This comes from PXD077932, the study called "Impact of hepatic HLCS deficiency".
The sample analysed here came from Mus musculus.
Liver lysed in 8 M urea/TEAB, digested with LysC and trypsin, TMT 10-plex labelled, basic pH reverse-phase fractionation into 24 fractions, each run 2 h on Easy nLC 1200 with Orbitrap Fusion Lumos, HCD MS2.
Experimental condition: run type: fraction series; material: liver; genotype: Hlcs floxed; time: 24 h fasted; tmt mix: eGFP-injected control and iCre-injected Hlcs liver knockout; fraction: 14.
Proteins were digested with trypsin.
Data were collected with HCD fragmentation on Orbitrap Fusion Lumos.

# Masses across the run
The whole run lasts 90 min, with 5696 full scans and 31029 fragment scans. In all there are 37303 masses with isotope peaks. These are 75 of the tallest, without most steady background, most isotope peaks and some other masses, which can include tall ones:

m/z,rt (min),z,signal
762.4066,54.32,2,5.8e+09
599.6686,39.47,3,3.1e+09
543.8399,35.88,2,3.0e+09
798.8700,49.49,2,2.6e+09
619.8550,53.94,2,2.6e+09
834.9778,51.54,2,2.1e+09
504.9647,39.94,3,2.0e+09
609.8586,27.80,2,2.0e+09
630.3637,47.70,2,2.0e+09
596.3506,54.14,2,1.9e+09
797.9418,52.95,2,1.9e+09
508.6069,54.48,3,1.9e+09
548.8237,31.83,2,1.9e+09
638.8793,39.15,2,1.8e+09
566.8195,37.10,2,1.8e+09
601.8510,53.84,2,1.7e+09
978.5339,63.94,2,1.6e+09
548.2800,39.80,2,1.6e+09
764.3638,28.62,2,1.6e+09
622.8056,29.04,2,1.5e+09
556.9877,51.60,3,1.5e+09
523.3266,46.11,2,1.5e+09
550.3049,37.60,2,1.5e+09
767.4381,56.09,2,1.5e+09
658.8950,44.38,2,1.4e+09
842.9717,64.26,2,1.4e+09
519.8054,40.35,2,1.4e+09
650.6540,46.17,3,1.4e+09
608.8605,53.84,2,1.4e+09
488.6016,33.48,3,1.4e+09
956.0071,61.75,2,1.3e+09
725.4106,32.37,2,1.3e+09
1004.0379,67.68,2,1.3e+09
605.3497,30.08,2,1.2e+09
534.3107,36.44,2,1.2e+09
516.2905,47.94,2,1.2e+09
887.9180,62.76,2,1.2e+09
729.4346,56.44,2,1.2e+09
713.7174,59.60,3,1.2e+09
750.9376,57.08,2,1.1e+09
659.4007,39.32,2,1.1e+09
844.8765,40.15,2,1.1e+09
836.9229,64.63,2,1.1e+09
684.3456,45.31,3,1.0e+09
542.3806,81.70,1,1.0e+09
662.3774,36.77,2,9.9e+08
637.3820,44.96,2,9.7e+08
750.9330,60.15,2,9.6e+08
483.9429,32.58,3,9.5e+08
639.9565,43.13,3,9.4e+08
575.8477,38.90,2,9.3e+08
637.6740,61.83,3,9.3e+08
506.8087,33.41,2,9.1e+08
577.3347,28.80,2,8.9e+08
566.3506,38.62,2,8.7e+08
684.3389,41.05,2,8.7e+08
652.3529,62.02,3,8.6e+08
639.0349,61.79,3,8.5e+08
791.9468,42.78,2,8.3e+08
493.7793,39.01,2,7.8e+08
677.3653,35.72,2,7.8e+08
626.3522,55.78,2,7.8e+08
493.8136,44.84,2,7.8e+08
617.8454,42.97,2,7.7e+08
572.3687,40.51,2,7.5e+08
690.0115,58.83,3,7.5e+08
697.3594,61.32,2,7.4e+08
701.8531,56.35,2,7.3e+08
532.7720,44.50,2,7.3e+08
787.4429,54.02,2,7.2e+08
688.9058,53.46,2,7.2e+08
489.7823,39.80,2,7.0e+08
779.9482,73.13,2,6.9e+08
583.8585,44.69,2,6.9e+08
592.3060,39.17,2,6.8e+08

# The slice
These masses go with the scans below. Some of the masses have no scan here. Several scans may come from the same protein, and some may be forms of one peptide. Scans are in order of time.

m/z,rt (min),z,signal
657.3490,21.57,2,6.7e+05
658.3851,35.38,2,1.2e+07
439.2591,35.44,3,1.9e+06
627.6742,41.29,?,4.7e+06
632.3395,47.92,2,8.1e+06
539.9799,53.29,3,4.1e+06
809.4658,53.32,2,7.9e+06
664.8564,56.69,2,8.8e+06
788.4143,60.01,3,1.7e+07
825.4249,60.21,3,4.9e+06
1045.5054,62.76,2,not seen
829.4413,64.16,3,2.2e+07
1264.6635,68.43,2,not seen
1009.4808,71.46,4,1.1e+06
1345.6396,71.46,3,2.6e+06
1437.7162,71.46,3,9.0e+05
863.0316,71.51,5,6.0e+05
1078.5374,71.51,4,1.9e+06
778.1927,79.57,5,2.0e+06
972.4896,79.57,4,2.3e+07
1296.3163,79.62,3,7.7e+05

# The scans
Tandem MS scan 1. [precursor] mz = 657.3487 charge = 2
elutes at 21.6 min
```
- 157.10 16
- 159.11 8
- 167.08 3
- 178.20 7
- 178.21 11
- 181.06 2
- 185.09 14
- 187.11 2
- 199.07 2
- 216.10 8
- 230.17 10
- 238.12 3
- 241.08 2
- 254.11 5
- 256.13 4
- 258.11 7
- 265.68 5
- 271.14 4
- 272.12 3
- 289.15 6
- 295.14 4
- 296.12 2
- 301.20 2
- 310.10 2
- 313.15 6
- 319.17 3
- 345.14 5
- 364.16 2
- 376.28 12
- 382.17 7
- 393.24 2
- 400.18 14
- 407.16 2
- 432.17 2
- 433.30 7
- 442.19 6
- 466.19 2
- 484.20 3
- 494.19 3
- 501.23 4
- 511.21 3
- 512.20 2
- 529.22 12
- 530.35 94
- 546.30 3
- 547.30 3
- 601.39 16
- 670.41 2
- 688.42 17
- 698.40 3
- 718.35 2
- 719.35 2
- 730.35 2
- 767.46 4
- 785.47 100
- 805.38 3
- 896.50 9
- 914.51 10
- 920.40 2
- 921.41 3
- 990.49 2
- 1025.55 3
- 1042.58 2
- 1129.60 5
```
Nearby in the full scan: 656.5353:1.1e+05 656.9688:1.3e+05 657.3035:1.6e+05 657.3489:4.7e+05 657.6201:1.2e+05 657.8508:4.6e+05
Identified fragments:
157.10	a2
167.08	b2-18
185.09	b2
216.10	int(SQ)
230.17	tag ion
238.12	int(PSA-18)
254.11	b3-18
256.13	int(PSA)
258.11	int(QE)
272.12	b3
295.14	int(PSQ-18)
313.15	int(PSQ)
345.14	int(SQE)
376.28	y1
382.17	b4-18
393.24	y6(2+)
400.18	b4
433.30	y2
442.19	int(PSQE)
501.23	a5
511.21	b5-18
512.20	b5-17
529.22	b5
530.35	y3
601.39	y4
670.41	y5-18
688.42	y5
767.46	y6-18
785.47	y6
896.50	y7-18
914.51	y7
920.40	b10-18
1025.55	y8-17
1042.58	y8
1129.60	y9
Peptide candidates:
1. SPSQEPSAPGK[TMT6plex] - 99%
Protein: Eukaryotic translation initiation factor 3 subunit B (Eif3b, Q8JZQ9)

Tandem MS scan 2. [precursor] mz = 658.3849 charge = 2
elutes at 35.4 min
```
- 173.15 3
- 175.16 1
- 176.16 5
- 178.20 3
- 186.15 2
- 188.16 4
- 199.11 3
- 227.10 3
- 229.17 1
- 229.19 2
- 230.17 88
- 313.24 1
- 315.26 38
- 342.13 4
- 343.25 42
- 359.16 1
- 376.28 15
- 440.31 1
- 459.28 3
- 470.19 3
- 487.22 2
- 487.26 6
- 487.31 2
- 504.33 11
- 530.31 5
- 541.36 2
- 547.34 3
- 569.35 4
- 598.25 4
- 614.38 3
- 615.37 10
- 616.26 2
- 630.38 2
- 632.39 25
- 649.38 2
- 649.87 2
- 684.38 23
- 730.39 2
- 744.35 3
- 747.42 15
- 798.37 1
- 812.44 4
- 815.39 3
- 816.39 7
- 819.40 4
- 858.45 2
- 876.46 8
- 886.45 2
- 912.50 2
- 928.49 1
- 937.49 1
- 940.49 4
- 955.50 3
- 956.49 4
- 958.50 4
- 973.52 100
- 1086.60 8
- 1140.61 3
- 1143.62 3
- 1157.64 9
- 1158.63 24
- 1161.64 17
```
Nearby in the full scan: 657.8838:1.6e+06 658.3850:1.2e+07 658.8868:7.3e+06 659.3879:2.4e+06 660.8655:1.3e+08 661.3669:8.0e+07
Identified fragments:
199.11	int(PE-28)
227.10	int(PE)
230.17	tag ion
315.26	a1
342.13	int(PED)
343.25	b1
376.28	y1
440.31	b2
470.19	int(PEDQ)
487.26	y6(2+)
487.31	y2-17
504.33	y2
541.36	a3
569.35	b3
598.25	int(PEDQQ)
614.38	y3-18
615.37	y3-17
632.39	y3
649.38	precursor-18(2+)
649.87	precursor-17(2+)
684.38	b4
730.39	y4-17
747.42	y4
812.44	b5
858.45	y5-18
876.46	y5
912.50	a6
940.49	b6
955.50	y6-18
956.49	y6-17
973.52	y6
Peptide candidates:
1. [TMT6plex]-LPEDQQK[TMT6plex] - 99%
Protein: UDP-glucuronosyltransferase 3A1 (Ugt3a1, Q3UP75)

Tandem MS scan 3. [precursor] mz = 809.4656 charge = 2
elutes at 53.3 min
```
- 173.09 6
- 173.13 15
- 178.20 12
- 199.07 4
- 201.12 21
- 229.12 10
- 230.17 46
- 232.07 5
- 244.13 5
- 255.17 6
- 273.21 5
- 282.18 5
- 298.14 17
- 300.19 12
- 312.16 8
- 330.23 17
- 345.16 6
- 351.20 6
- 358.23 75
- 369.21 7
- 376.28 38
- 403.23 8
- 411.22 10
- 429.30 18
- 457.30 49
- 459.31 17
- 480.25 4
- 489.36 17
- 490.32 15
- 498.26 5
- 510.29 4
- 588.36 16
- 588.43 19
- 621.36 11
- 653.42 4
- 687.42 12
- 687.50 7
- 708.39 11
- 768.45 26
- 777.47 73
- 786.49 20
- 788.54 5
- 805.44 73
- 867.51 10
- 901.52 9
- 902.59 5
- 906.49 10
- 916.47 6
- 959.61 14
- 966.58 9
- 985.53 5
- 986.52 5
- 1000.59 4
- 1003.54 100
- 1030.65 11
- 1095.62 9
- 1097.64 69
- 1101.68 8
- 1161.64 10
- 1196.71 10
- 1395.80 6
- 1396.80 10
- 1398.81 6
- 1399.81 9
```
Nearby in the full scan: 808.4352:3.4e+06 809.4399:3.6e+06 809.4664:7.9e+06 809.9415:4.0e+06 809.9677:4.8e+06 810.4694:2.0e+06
Identified fragments:
230.17	tag ion
312.16	int(PVD)
330.23	a1
358.23	b1
376.28	y1
411.22	int(VPVD)
429.30	a2
457.30	b2
459.31	y2-64
510.29	int(PVDVV)
588.36	y3-64
653.42	b4
687.42	y4-64
768.45	b5
777.47	precursor-64(2+)
786.49	y5-64
867.51	b6
901.52	y6-64
966.58	b7
1000.59	y7-64
1095.62	b8
1097.64	y8-64
1161.64	y8
1196.71	y9-64
Peptide candidates:
1. [TMT6plex]-QVPVDVVEM[Oxidation]K[TMT6plex] - 99%
Protein: Eukaryotic translation initiation factor 3 subunit B (Eif3b, Q8JZQ9)

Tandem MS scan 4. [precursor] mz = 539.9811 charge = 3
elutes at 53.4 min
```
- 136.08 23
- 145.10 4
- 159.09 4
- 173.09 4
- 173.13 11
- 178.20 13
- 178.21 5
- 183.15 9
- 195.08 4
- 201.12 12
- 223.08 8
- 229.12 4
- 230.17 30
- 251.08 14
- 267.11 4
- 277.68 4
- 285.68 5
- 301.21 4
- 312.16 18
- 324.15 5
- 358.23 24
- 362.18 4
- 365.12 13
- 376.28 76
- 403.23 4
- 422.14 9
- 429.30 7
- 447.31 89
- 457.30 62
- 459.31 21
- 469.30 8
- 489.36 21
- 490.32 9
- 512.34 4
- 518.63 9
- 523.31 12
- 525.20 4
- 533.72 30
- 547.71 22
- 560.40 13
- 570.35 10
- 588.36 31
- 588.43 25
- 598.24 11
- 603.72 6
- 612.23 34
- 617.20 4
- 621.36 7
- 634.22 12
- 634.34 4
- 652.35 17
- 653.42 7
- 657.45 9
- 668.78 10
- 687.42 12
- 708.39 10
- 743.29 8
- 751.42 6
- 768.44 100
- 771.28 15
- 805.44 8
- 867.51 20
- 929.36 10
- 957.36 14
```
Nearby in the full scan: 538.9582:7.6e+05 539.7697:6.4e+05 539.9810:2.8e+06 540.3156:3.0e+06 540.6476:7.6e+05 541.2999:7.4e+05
The same neutral mass as scan 3, at another charge and at about the same time. The peaks in common include that scan's b1, b2, b4, b5, b6 and y1.
Identified fragments:
230.17	tag ion
312.16	int(PVD)
358.23	b1
376.28	y1
429.30	a2
457.30	b2
459.31	y2-64
523.31	y2
588.36	y3-64
634.34	y3-18
652.35	y3
653.42	b4
687.42	y4-64
751.42	y4
768.44	b5
867.51	b6
Peptide candidates:
1. [TMT6plex]-QVPVDVVEM[Oxidation]K[TMT6plex] - 99%
Protein: Eukaryotic translation initiation factor 3 subunit B (Eif3b, Q8JZQ9)

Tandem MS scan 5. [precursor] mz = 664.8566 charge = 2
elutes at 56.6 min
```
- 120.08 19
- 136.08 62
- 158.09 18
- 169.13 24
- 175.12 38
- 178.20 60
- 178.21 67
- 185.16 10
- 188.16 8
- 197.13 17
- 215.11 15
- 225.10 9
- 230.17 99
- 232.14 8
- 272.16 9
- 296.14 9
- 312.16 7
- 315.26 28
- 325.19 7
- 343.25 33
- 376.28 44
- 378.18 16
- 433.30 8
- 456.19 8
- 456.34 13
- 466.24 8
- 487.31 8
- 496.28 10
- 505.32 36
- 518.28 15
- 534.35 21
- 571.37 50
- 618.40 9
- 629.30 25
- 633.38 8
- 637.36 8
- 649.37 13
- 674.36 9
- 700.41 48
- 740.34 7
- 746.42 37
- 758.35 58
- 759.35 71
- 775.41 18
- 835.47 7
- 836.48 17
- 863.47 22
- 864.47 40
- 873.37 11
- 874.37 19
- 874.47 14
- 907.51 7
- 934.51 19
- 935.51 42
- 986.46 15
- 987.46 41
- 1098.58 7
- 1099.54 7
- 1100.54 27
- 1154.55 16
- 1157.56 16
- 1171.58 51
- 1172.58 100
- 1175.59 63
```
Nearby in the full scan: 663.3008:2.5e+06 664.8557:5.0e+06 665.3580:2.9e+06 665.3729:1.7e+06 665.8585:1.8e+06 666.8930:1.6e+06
Identified fragments:
136.08	Imm-Y
158.09	y1-17
175.12	y1
215.11	y2-17
230.17	tag ion
232.14	y2
315.26	a1
343.25	b1
378.18	y3-17
456.34	b2
466.24	y4
571.37	b3
629.30	y5
700.41	b4
740.34	y6-18
758.35	y6
835.47	a5
863.47	b5
873.37	y7
934.51	b6
986.46	y8
Peptide candidates:
1. [TMT6plex]-LIDEYAYGR - 99%
Protein: UDP-glucuronosyltransferase 3A1 (Ugt3a1, Q3UP75)

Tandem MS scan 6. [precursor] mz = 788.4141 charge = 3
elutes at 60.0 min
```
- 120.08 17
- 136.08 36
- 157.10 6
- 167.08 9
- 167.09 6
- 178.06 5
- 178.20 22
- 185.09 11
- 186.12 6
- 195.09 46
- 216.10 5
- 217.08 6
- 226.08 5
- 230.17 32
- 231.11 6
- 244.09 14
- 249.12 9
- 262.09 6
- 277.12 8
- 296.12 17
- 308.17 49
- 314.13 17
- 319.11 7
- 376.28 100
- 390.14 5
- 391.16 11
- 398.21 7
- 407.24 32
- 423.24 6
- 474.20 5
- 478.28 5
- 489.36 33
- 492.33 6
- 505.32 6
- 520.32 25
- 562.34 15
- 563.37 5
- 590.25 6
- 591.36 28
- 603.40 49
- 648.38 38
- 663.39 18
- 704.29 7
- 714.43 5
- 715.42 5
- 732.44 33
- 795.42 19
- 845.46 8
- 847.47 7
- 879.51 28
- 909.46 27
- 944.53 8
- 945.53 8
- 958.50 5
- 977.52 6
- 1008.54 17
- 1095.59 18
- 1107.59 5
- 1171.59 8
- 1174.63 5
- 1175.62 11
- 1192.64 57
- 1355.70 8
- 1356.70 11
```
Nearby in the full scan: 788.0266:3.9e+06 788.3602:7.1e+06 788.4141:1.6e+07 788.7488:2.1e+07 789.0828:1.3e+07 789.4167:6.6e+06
Identified fragments:
120.08	Imm-F
136.08	Imm-Y
157.10	int(PS-28)
167.08	int(PS-18)
167.09	a2
185.09	int(PS)
195.09	b2
216.10	int(EN-28)
217.08	int(SE)
226.08	int(EN-18)
230.17	tag ion
244.09	int(EN)
249.12	int(EF-28)
262.09	int(M[Oxidation]N)
277.12	int(EF)
296.12	int(PSE-18)
308.17	b3
314.13	int(PSE)
319.11	int(GM[Oxidation]N)
376.28	y1
390.14	int(AGM[Oxidation]N)
391.16	int(FEN)
398.21	b8(2+)
407.24	b4
489.36	y2
492.33	a5
520.32	b5
563.37	a6
590.25	int(PSEFE)
591.36	b6
603.40	y3
648.38	b7
704.29	int(PSEFEN)
714.43	y4-18
715.42	y4-17
732.44	y4
795.42	b8
845.46	b9-64
879.51	y5
909.46	b9
944.53	b10-64
945.53	b10-64 iso1
1008.54	b10
1095.59	y7
1107.59	b11-64
1171.59	b11
1174.63	y8-18
1175.62	y8-17
1192.64	y8
Peptide candidates:
1. GHIVLAGM[Oxidation]NVYPSEFENIK[TMT6plex] - 99%
Protein: Protein disulfide-isomerase A5 (Pdia5, Q921X9)

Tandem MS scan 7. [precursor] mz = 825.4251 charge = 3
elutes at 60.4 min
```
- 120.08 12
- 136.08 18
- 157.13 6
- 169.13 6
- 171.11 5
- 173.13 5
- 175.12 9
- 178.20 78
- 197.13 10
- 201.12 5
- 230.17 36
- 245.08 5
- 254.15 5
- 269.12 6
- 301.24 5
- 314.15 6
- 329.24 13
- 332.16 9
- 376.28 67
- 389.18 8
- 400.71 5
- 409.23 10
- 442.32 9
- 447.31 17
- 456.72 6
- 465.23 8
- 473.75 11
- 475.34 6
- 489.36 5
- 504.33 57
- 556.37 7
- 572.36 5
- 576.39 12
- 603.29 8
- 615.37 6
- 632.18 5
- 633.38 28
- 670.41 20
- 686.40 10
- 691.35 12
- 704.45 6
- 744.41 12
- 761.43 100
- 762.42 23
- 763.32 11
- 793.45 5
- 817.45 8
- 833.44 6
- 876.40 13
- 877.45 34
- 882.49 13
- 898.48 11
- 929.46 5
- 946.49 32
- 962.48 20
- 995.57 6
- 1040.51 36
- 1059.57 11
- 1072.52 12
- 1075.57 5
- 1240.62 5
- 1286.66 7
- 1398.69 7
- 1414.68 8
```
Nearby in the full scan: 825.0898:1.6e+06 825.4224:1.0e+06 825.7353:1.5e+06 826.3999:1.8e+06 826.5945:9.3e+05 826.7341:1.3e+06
Identified fragments:
136.08	Imm-Y
175.12	y1
230.17	tag ion
603.29	y6
686.40	b4-18
763.32	y7
876.40	y8
1072.52	y10
1414.68	y14
Peptide candidates:
1. [TMT6plex]-TIPYQPMPASSPVIC[Carbamidomethyl]AGGQDR - 60%
2. something unlisted - 40%
Protein: Poly(rC)-binding protein 1 (Pcbp1, P60335), if the peptide is right

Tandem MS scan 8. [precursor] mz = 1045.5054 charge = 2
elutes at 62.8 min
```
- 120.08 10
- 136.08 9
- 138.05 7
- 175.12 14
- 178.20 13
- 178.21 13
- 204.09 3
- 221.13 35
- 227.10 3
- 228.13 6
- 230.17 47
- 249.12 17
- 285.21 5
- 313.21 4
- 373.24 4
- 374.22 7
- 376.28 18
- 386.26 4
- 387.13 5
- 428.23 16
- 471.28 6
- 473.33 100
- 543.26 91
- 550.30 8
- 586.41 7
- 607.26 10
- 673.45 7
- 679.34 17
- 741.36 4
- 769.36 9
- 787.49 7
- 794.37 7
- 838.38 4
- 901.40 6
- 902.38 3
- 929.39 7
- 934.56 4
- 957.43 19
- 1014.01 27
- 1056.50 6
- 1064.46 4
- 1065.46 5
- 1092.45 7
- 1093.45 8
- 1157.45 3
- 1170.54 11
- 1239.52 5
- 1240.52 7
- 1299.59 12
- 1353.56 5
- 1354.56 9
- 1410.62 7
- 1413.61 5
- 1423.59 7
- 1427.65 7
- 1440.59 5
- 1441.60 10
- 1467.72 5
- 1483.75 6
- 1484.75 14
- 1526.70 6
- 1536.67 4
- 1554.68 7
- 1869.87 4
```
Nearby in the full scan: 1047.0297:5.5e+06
Identified fragments:
120.08	Imm-F
136.08	Imm-Y
230.17	tag ion
376.28	y1
387.13	int(PEC[Carbamidomethyl])
428.23	b2-64
473.33	y2
543.26	b3-64
586.41	y3
607.26	b3
673.45	y4
769.36	b5-64
787.49	y5
929.39	b6-64
934.56	y6
1092.45	b7-64
1093.45	b7-64 iso1
1239.52	b8-64
1240.52	b8-64 iso1
1353.56	b9-64
1440.59	b10-64
1483.75	y10
Peptide candidates:
1. [TMT6plex]-M[Oxidation]DDPEC[Carbamidomethyl]YFNSLPK[TMT6plex] - 99%
Protein: Kynurenine--oxoglutarate transaminase 3 (Kyat3, Q71RI9)

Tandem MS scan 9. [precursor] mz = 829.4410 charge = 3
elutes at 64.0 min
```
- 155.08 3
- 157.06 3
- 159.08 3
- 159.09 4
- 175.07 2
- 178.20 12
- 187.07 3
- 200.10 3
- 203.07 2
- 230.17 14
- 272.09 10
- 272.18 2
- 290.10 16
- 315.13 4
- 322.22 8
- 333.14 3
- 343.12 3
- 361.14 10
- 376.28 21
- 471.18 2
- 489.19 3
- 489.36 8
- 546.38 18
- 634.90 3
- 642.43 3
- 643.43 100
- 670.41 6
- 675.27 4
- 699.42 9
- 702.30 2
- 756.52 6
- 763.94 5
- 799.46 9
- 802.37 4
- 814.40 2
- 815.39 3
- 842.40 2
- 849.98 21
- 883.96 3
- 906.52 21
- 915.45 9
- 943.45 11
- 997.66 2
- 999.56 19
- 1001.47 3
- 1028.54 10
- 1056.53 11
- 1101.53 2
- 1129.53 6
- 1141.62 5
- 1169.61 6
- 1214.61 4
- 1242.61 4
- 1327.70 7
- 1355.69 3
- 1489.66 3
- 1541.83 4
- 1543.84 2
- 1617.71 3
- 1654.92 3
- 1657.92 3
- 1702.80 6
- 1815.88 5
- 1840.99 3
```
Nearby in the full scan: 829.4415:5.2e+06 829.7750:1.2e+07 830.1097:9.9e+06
Identified fragments:
155.08	int(PG)
157.06	b2-18
159.08	int(DA-28)
159.09	Imm-W
175.07	b2
187.07	int(DA)
200.10	int(AQ)
203.07	int(SD)
230.17	tag ion
272.09	b3-18
290.10	b3
315.13	int(DAQ)
322.22	y4(2+)
333.14	a4
343.12	b4-18
361.14	b4
376.28	y1
471.18	b5-18
489.19	b5
489.36	y2
546.38	y3
634.90	y9(2+)
643.43	y4
675.27	b6
699.42	y10(2+)
756.52	y5
763.94	y11(2+)
799.46	y12(2+)
849.98	y13(2+)
906.52	y14(2+)
997.66	y7
999.56	y15(2+)
1489.66	b13
1617.71	b14
Peptide candidates:
1. SSDAQWLTAEERDQLIPGLK[TMT6plex] - 99%
Protein: Pterin-4-alpha-carbinolamine dehydratase 2 (Pcbd2, Q9CZL5)

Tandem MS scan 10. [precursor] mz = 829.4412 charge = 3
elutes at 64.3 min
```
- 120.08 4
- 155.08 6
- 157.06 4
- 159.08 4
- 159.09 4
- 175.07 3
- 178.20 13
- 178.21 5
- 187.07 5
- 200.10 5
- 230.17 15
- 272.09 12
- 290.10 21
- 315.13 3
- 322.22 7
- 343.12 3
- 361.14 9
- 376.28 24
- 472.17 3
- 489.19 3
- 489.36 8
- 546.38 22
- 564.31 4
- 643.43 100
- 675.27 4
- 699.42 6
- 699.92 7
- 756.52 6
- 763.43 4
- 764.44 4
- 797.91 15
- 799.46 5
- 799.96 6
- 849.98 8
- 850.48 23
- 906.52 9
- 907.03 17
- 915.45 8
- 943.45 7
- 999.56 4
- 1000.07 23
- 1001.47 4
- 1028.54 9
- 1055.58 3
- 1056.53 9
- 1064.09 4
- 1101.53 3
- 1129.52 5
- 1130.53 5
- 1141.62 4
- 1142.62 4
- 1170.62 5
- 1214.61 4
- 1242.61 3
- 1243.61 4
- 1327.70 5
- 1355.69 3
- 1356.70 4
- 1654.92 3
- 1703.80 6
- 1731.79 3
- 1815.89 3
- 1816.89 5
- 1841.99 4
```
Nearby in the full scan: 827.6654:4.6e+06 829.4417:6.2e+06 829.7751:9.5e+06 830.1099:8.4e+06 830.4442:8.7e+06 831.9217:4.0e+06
Same precursor as scan 9 and at about the same time. The peaks in common include that scan's y4, y4(2+), y5, y10(2+), y12(2+), y13(2+), y14(2+) and y15(2+).
Identified fragments:
155.08	int(PG)
157.06	b2-18
159.08	int(DA-28)
159.09	Imm-W
175.07	b2
187.07	int(DA)
200.10	int(AQ)
230.17	tag ion
272.09	b3-18
290.10	b3
315.13	int(DAQ)
322.22	y4(2+)
343.12	b4-18
361.14	b4
376.28	y1
472.17	b5-17
489.19	b5
489.36	y2
546.38	y3
643.43	y4
675.27	b6
699.42	y10(2+)
699.92	y10(2+) iso1
756.52	y5
799.46	y12(2+)
799.96	y12(2+) iso1
849.98	y13(2+)
906.52	y14(2+)
907.03	y14(2+) iso1
999.56	y15(2+)
Peptide candidates:
1. SSDAQWLTAEERDQLIPGLK[TMT6plex] - 99%
Protein: Pterin-4-alpha-carbinolamine dehydratase 2 (Pcbd2, Q9CZL5)

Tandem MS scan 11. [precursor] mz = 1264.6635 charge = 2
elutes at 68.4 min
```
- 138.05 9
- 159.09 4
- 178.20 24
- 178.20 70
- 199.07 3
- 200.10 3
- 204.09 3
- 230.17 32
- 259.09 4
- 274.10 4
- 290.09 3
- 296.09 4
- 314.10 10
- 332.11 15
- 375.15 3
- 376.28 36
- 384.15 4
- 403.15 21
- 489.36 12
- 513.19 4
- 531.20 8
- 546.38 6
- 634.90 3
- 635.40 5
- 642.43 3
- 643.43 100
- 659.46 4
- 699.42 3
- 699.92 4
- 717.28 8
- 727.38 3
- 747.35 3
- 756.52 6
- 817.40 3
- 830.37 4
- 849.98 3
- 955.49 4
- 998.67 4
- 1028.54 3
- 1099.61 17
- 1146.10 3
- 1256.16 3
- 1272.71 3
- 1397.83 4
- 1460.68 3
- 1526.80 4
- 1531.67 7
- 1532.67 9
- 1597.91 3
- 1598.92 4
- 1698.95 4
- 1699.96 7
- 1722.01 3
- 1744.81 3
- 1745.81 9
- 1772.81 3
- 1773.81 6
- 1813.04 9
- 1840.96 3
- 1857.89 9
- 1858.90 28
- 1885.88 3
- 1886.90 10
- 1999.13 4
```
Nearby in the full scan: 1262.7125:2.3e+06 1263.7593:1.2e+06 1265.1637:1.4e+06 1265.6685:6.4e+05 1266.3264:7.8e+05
Relative to scan 10, this peptide measures about 42.01 Da heavier. Shared peaks include scan 10's y1, y2, y3, y4, y5, y10(2+) and y13(2+). Shifted by that mass: scan 10's b3 to 332.11, b4 to 403.15, b5 to 531.20, b6 to 717.28.
Identified fragments:
159.09	Imm-W
199.07	b2-18
200.10	int(AQ)
230.17	tag ion
259.09	int(EE)
274.10	int(SDA)
314.10	b3-18
332.11	b3
375.15	a4
376.28	y1
403.15	b4
489.36	y2
513.19	b5-18
531.20	b5
546.38	y3
643.43	y4
699.42	y10(2+)
699.92	y10(2+) iso1
717.28	b6
756.52	y5
830.37	b7
849.98	y13(2+)
1256.16	precursor-17(2+)
1397.83	y10
1531.67	b13
1532.67	b13 iso1
1597.91	y12
1598.92	y12 iso1
1698.95	y13
1699.96	y13 iso1
1744.81	a15
1772.81	b15
1773.81	b15 iso1
1857.89	a16
1885.88	b16
Peptide candidates:
1. [Acetyl]-SSDAQWLTAEERDQLIPGLK[TMT6plex] - 99%
Protein: Pterin-4-alpha-carbinolamine dehydratase 2 (Pcbd2, Q9CZL5)

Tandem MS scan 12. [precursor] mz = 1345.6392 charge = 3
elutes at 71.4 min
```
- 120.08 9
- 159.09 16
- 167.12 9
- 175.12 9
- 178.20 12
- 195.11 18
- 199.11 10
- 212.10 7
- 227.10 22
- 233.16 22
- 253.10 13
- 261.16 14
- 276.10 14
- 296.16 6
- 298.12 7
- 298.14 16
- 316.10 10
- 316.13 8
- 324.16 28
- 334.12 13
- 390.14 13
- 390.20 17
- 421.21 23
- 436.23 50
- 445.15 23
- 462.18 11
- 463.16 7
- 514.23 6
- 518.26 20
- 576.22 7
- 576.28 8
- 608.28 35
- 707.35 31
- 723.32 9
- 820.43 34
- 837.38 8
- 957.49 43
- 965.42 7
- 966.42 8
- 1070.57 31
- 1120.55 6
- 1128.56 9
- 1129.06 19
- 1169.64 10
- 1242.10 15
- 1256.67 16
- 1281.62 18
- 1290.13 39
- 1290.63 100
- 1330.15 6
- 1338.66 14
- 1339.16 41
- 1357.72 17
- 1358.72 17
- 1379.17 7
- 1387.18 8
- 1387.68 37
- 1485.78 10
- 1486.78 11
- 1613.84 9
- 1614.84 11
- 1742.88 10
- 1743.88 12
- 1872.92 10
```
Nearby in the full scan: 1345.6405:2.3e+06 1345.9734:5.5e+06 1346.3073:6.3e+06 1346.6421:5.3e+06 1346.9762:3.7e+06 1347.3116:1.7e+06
Identified fragments:
120.08	Imm-F
159.09	Imm-W
167.12	int(PP-28)
175.12	y1
195.11	int(PP)
199.11	int(PT)
212.10	int(NP)
227.10	int(PE)
233.16	a2
261.16	b2
276.10	int(M[Oxidation]Q)
298.12	int(EW-18)
298.14	int(PEA)
316.13	int(EW)
324.16	int(PPE)
334.12	int(WM[Oxidation])
390.14	int(M[Oxidation]QN)
390.20	b3
421.21	int(PPPE)
436.23	y3
445.15	int(EWM[Oxidation]-18)
462.18	int(WM[Oxidation]Q)
463.16	int(EWM[Oxidation])
514.23	int(EPTW)
518.26	int(PPPPE)
576.22	int(WM[Oxidation]QN)
576.28	b4
608.28	y5
707.35	y6
723.32	b5
820.43	y7
957.49	y8
965.42	b7
966.42	b7 iso1
1070.57	y9
1128.56	y19(2+)
1129.06	y19(2+) iso1
1169.64	y10
1256.67	y11
1281.62	y22-17(2+)
1290.13	y22(2+)
1290.63	y22(2+) iso1
1330.15	y23-17(2+)
1338.66	y23(2+)
1339.16	y23(2+) iso1
1357.72	y12
1358.72	y12 iso1
1387.18	y24(2+)
1485.78	y13
1486.78	y13 iso1
1613.84	y14
1614.84	y14 iso1
1742.88	y15
1743.88	y15 iso1
Peptide candidates:
1. FIEWM[Oxidation]QNPEAPPPPEPTWEEQQTSVLHLVGDNFR - 99%
Protein: Protein disulfide-isomerase A5 (Pdia5, Q921X9)

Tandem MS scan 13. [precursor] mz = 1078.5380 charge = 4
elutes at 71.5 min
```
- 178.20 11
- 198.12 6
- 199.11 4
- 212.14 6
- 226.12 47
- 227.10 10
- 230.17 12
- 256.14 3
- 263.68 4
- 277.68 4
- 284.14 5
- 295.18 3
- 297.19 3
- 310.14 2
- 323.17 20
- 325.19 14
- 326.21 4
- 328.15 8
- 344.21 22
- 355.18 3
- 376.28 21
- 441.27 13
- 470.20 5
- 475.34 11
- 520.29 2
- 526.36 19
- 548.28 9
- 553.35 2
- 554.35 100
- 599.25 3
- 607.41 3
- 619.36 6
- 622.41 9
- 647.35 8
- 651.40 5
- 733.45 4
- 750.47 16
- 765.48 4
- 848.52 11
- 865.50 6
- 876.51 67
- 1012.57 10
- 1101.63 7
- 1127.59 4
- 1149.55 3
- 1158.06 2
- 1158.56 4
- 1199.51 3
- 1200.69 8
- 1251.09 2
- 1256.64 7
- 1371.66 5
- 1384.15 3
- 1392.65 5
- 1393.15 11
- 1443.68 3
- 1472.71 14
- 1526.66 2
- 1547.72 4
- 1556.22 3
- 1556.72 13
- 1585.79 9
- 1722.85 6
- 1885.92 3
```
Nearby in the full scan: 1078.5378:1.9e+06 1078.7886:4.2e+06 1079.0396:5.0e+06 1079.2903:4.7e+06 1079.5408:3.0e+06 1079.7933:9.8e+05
Identified fragments:
198.12	int(PQ-28)
199.11	int(TP)
226.12	int(PQ)
227.10	int(PE)
230.17	tag ion
256.14	int(PW-28)
284.14	int(PW)
310.14	int(PET-18)
323.17	int(PPQ)
325.19	int(PQV)
328.15	int(PET)
344.21	b1
355.18	int(PWA)
376.28	y1
441.27	b2
470.20	int(PWAD)
475.34	y2
526.36	a3
548.28	int(PPQPQ)
554.35	b3
599.25	int(PWADE)
622.41	y3
647.35	int(PPQPQV)
651.40	b4
733.45	y4-17
750.47	y4
848.52	a6
865.50	y5
876.51	b6
1012.57	y6
1101.63	b8
1127.59	y7
1149.55	y18-17(2+)
1158.06	y18(2+)
1158.56	y18(2+) iso1
1200.69	b9
1251.09	y20(2+)
1256.64	y8
1371.66	y9
1384.15	y22-17(2+)
1392.65	y22(2+)
1393.15	y22(2+) iso1
1472.71	y10
1547.72	y25-17(2+)
1556.22	y25(2+)
1585.79	y11
1722.85	y12
1885.92	y13
Peptide candidates:
1. [TMT6plex]-NPLPPQPQVPETPWADEGGSVYHLTDEDFDQFVK[TMT6plex] - 99%
Protein: Protein disulfide-isomerase A5 (Pdia5, Q921X9)

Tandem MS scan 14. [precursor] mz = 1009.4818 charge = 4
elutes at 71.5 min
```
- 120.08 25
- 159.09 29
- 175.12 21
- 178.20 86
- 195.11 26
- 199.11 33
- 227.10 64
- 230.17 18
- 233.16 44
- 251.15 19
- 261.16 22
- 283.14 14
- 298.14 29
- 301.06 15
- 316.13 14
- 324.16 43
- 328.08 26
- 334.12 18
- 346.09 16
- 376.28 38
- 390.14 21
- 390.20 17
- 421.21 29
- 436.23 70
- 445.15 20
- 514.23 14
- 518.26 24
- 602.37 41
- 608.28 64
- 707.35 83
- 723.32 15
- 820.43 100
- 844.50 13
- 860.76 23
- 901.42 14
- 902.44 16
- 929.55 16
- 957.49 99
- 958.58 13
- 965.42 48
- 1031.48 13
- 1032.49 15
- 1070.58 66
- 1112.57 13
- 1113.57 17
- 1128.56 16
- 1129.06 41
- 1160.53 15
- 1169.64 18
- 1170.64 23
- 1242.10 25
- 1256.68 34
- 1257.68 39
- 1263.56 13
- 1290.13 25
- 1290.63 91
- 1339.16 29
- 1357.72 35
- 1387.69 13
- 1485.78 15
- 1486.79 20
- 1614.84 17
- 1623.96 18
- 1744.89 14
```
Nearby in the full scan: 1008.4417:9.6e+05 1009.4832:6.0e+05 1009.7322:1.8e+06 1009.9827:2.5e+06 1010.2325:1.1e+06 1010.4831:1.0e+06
The same neutral mass as scan 12, at another charge and at about the same time. The peaks in common include scan 12's y8, y9, y10, y11, y12, y13, y19(2+) and y22(2+).
Identified fragments:
120.08	Imm-F
159.09	Imm-W
175.12	y1
195.11	int(PP)
199.11	int(PT)
227.10	int(PE)
233.16	a2
251.15	int(LH)
261.16	b2
298.14	int(PEA)
316.13	int(EW)
324.16	int(PPE)
334.12	int(WM[Oxidation])
390.14	int(M[Oxidation]QN)
390.20	b3
421.21	int(PPPE)
436.23	y3
514.23	int(EPTW)
518.26	int(PPPPE)
608.28	y5
707.35	y6
723.32	b5
820.43	y7
901.42	b7-64
957.49	y8
965.42	b7
1070.58	y9
1128.56	y19(2+)
1129.06	y19(2+) iso1
1169.64	y10
1170.64	y10 iso1
1256.68	y11
1257.68	y11 iso1
1290.13	y22(2+)
1357.72	y12
1485.78	y13
1486.79	y13 iso1
Peptide candidates:
1. FIEWM[Oxidation]QNPEAPPPPEPTWEEQQTSVLHLVGDNFR - 95%
Protein: Protein disulfide-isomerase A5 (Pdia5, Q921X9)

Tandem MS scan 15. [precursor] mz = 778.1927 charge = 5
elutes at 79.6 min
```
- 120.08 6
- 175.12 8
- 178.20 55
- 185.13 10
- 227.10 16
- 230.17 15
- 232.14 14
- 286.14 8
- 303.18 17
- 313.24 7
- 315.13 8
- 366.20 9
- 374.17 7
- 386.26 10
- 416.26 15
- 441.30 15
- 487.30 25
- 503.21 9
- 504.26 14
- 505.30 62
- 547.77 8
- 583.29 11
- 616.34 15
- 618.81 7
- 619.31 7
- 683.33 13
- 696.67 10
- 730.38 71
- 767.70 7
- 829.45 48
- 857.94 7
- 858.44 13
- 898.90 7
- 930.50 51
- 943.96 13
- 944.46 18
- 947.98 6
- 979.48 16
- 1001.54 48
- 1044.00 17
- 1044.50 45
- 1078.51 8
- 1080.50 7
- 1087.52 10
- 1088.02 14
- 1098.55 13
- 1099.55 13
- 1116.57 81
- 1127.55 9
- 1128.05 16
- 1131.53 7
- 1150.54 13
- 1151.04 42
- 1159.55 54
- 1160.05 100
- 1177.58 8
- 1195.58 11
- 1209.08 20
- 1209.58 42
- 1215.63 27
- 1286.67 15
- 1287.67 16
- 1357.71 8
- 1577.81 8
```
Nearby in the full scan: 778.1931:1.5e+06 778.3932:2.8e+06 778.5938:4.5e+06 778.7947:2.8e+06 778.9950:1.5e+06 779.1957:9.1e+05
Identified fragments:
120.08	Imm-F
175.12	y1
185.13	int(LA)
227.10	int(PE)
230.17	tag ion
232.14	y2
286.14	int(AVD)
303.18	y3
315.13	int(NEA)
366.20	b4(2+)
374.17	int(PEF)
416.26	y4
441.30	b2-64
487.30	y5
503.21	int(PEFE)
504.26	b6(2+)
505.30	b2
547.77	b7(2+)
583.29	b8(2+)
616.34	y6
618.81	b9(2+)
619.31	b9(2+) iso1
683.33	b10(2+)
730.38	y7
829.45	y8
857.94	b13(2+)
858.44	b13(2+) iso1
930.50	y9
943.96	b15(2+)
944.46	b15(2+) iso1
979.48	b16(2+)
1001.54	y10
1044.00	b17(2+)
1078.51	b18-18(2+)
1087.52	b18(2+)
1088.02	b18(2+) iso1
1098.55	y11-18
1099.55	y11-18 iso1
1116.57	y11
1150.54	b20-18(2+)
1151.04	b20-17(2+)
1159.55	b20(2+)
1160.05	b20(2+) iso1
1195.58	b33(3+)
1209.08	b21(2+)
1209.58	b21(2+) iso1
1215.63	y12
1286.67	y13
1287.67	y13 iso1
1357.71	y14
1577.81	b12
Peptide candidates:
1. M[Oxidation]K[TMT6plex]PEFESAAEVLHGDAESSGVLAAVDATVNEALAGR - 99%
Protein: Protein disulfide-isomerase A5 (Pdia5, Q921X9)

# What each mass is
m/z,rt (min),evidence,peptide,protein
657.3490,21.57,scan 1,SPSQEPSAPGK[TMT6plex],Eif3b
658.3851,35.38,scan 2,[TMT6plex]-LPEDQQK[TMT6plex],Ugt3a1
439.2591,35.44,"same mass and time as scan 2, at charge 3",[TMT6plex]-LPEDQQK[TMT6plex],Ugt3a1
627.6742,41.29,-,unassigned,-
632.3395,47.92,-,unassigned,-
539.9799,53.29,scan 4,[TMT6plex]-QVPVDVVEM[Oxidation]K[TMT6plex],Eif3b
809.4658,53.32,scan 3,[TMT6plex]-QVPVDVVEM[Oxidation]K[TMT6plex],Eif3b
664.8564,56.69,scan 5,[TMT6plex]-LIDEYAYGR,Ugt3a1
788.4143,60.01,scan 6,GHIVLAGM[Oxidation]NVYPSEFENIK[TMT6plex],Pdia5
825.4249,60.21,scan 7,[TMT6plex]-TIPYQPMPASSPVIC[Carbamidomethyl]AGGQDR (uncertain),"Pcbp1, if the peptide is right"
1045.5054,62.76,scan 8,[TMT6plex]-M[Oxidation]DDPEC[Carbamidomethyl]YFNSLPK[TMT6plex],Kyat3
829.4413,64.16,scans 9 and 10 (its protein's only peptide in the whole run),SSDAQWLTAEERDQLIPGLK[TMT6plex],Pcbd2 (rests on one peptide)
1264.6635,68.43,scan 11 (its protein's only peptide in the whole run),[Acetyl]-SSDAQWLTAEERDQLIPGLK[TMT6plex],Pcbd2 (rests on one peptide)
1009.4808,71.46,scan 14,FIEWM[Oxidation]QNPEAPPPPEPTWEEQQTSVLHLVGDNFR,Pdia5
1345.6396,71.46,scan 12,FIEWM[Oxidation]QNPEAPPPPEPTWEEQQTSVLHLVGDNFR,Pdia5
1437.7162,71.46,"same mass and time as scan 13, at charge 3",[TMT6plex]-NPLPPQPQVPETPWADEGGSVYHLTDEDFDQFVK[TMT6plex],Pdia5
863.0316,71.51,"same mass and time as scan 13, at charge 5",[TMT6plex]-NPLPPQPQVPETPWADEGGSVYHLTDEDFDQFVK[TMT6plex],Pdia5
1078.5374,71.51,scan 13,[TMT6plex]-NPLPPQPQVPETPWADEGGSVYHLTDEDFDQFVK[TMT6plex],Pdia5
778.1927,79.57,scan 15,M[Oxidation]K[TMT6plex]PEFESAAEVLHGDAESSGVLAAVDATVNEALAGR,Pdia5
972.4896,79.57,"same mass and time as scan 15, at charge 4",M[Oxidation]K[TMT6plex]PEFESAAEVLHGDAESSGVLAAVDATVNEALAGR,Pdia5
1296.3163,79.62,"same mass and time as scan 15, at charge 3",M[Oxidation]K[TMT6plex]PEFESAAEVLHGDAESSGVLAAVDATVNEALAGR,Pdia5

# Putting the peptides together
- Scans 1, 3 and 4: 2 peptides of Eukaryotic translation initiation factor 3 subunit B (Eif3b, Q8JZQ9). These scans cover residues 88-98 and 542-551 of its 803 residues.
- Scans 2 and 5: 2 peptides of UDP-glucuronosyltransferase 3A1 (Ugt3a1, Q3UP75). These scans cover residues 80-86 and 95-103 of its 523 residues.
- Scans 6, 12, 13, 14 and 15: 4 peptides of Protein disulfide-isomerase A5 (Pdia5, Q921X9). These scans cover residues 199-217, 256-289, 309-344 and 373-406 of its 517 residues.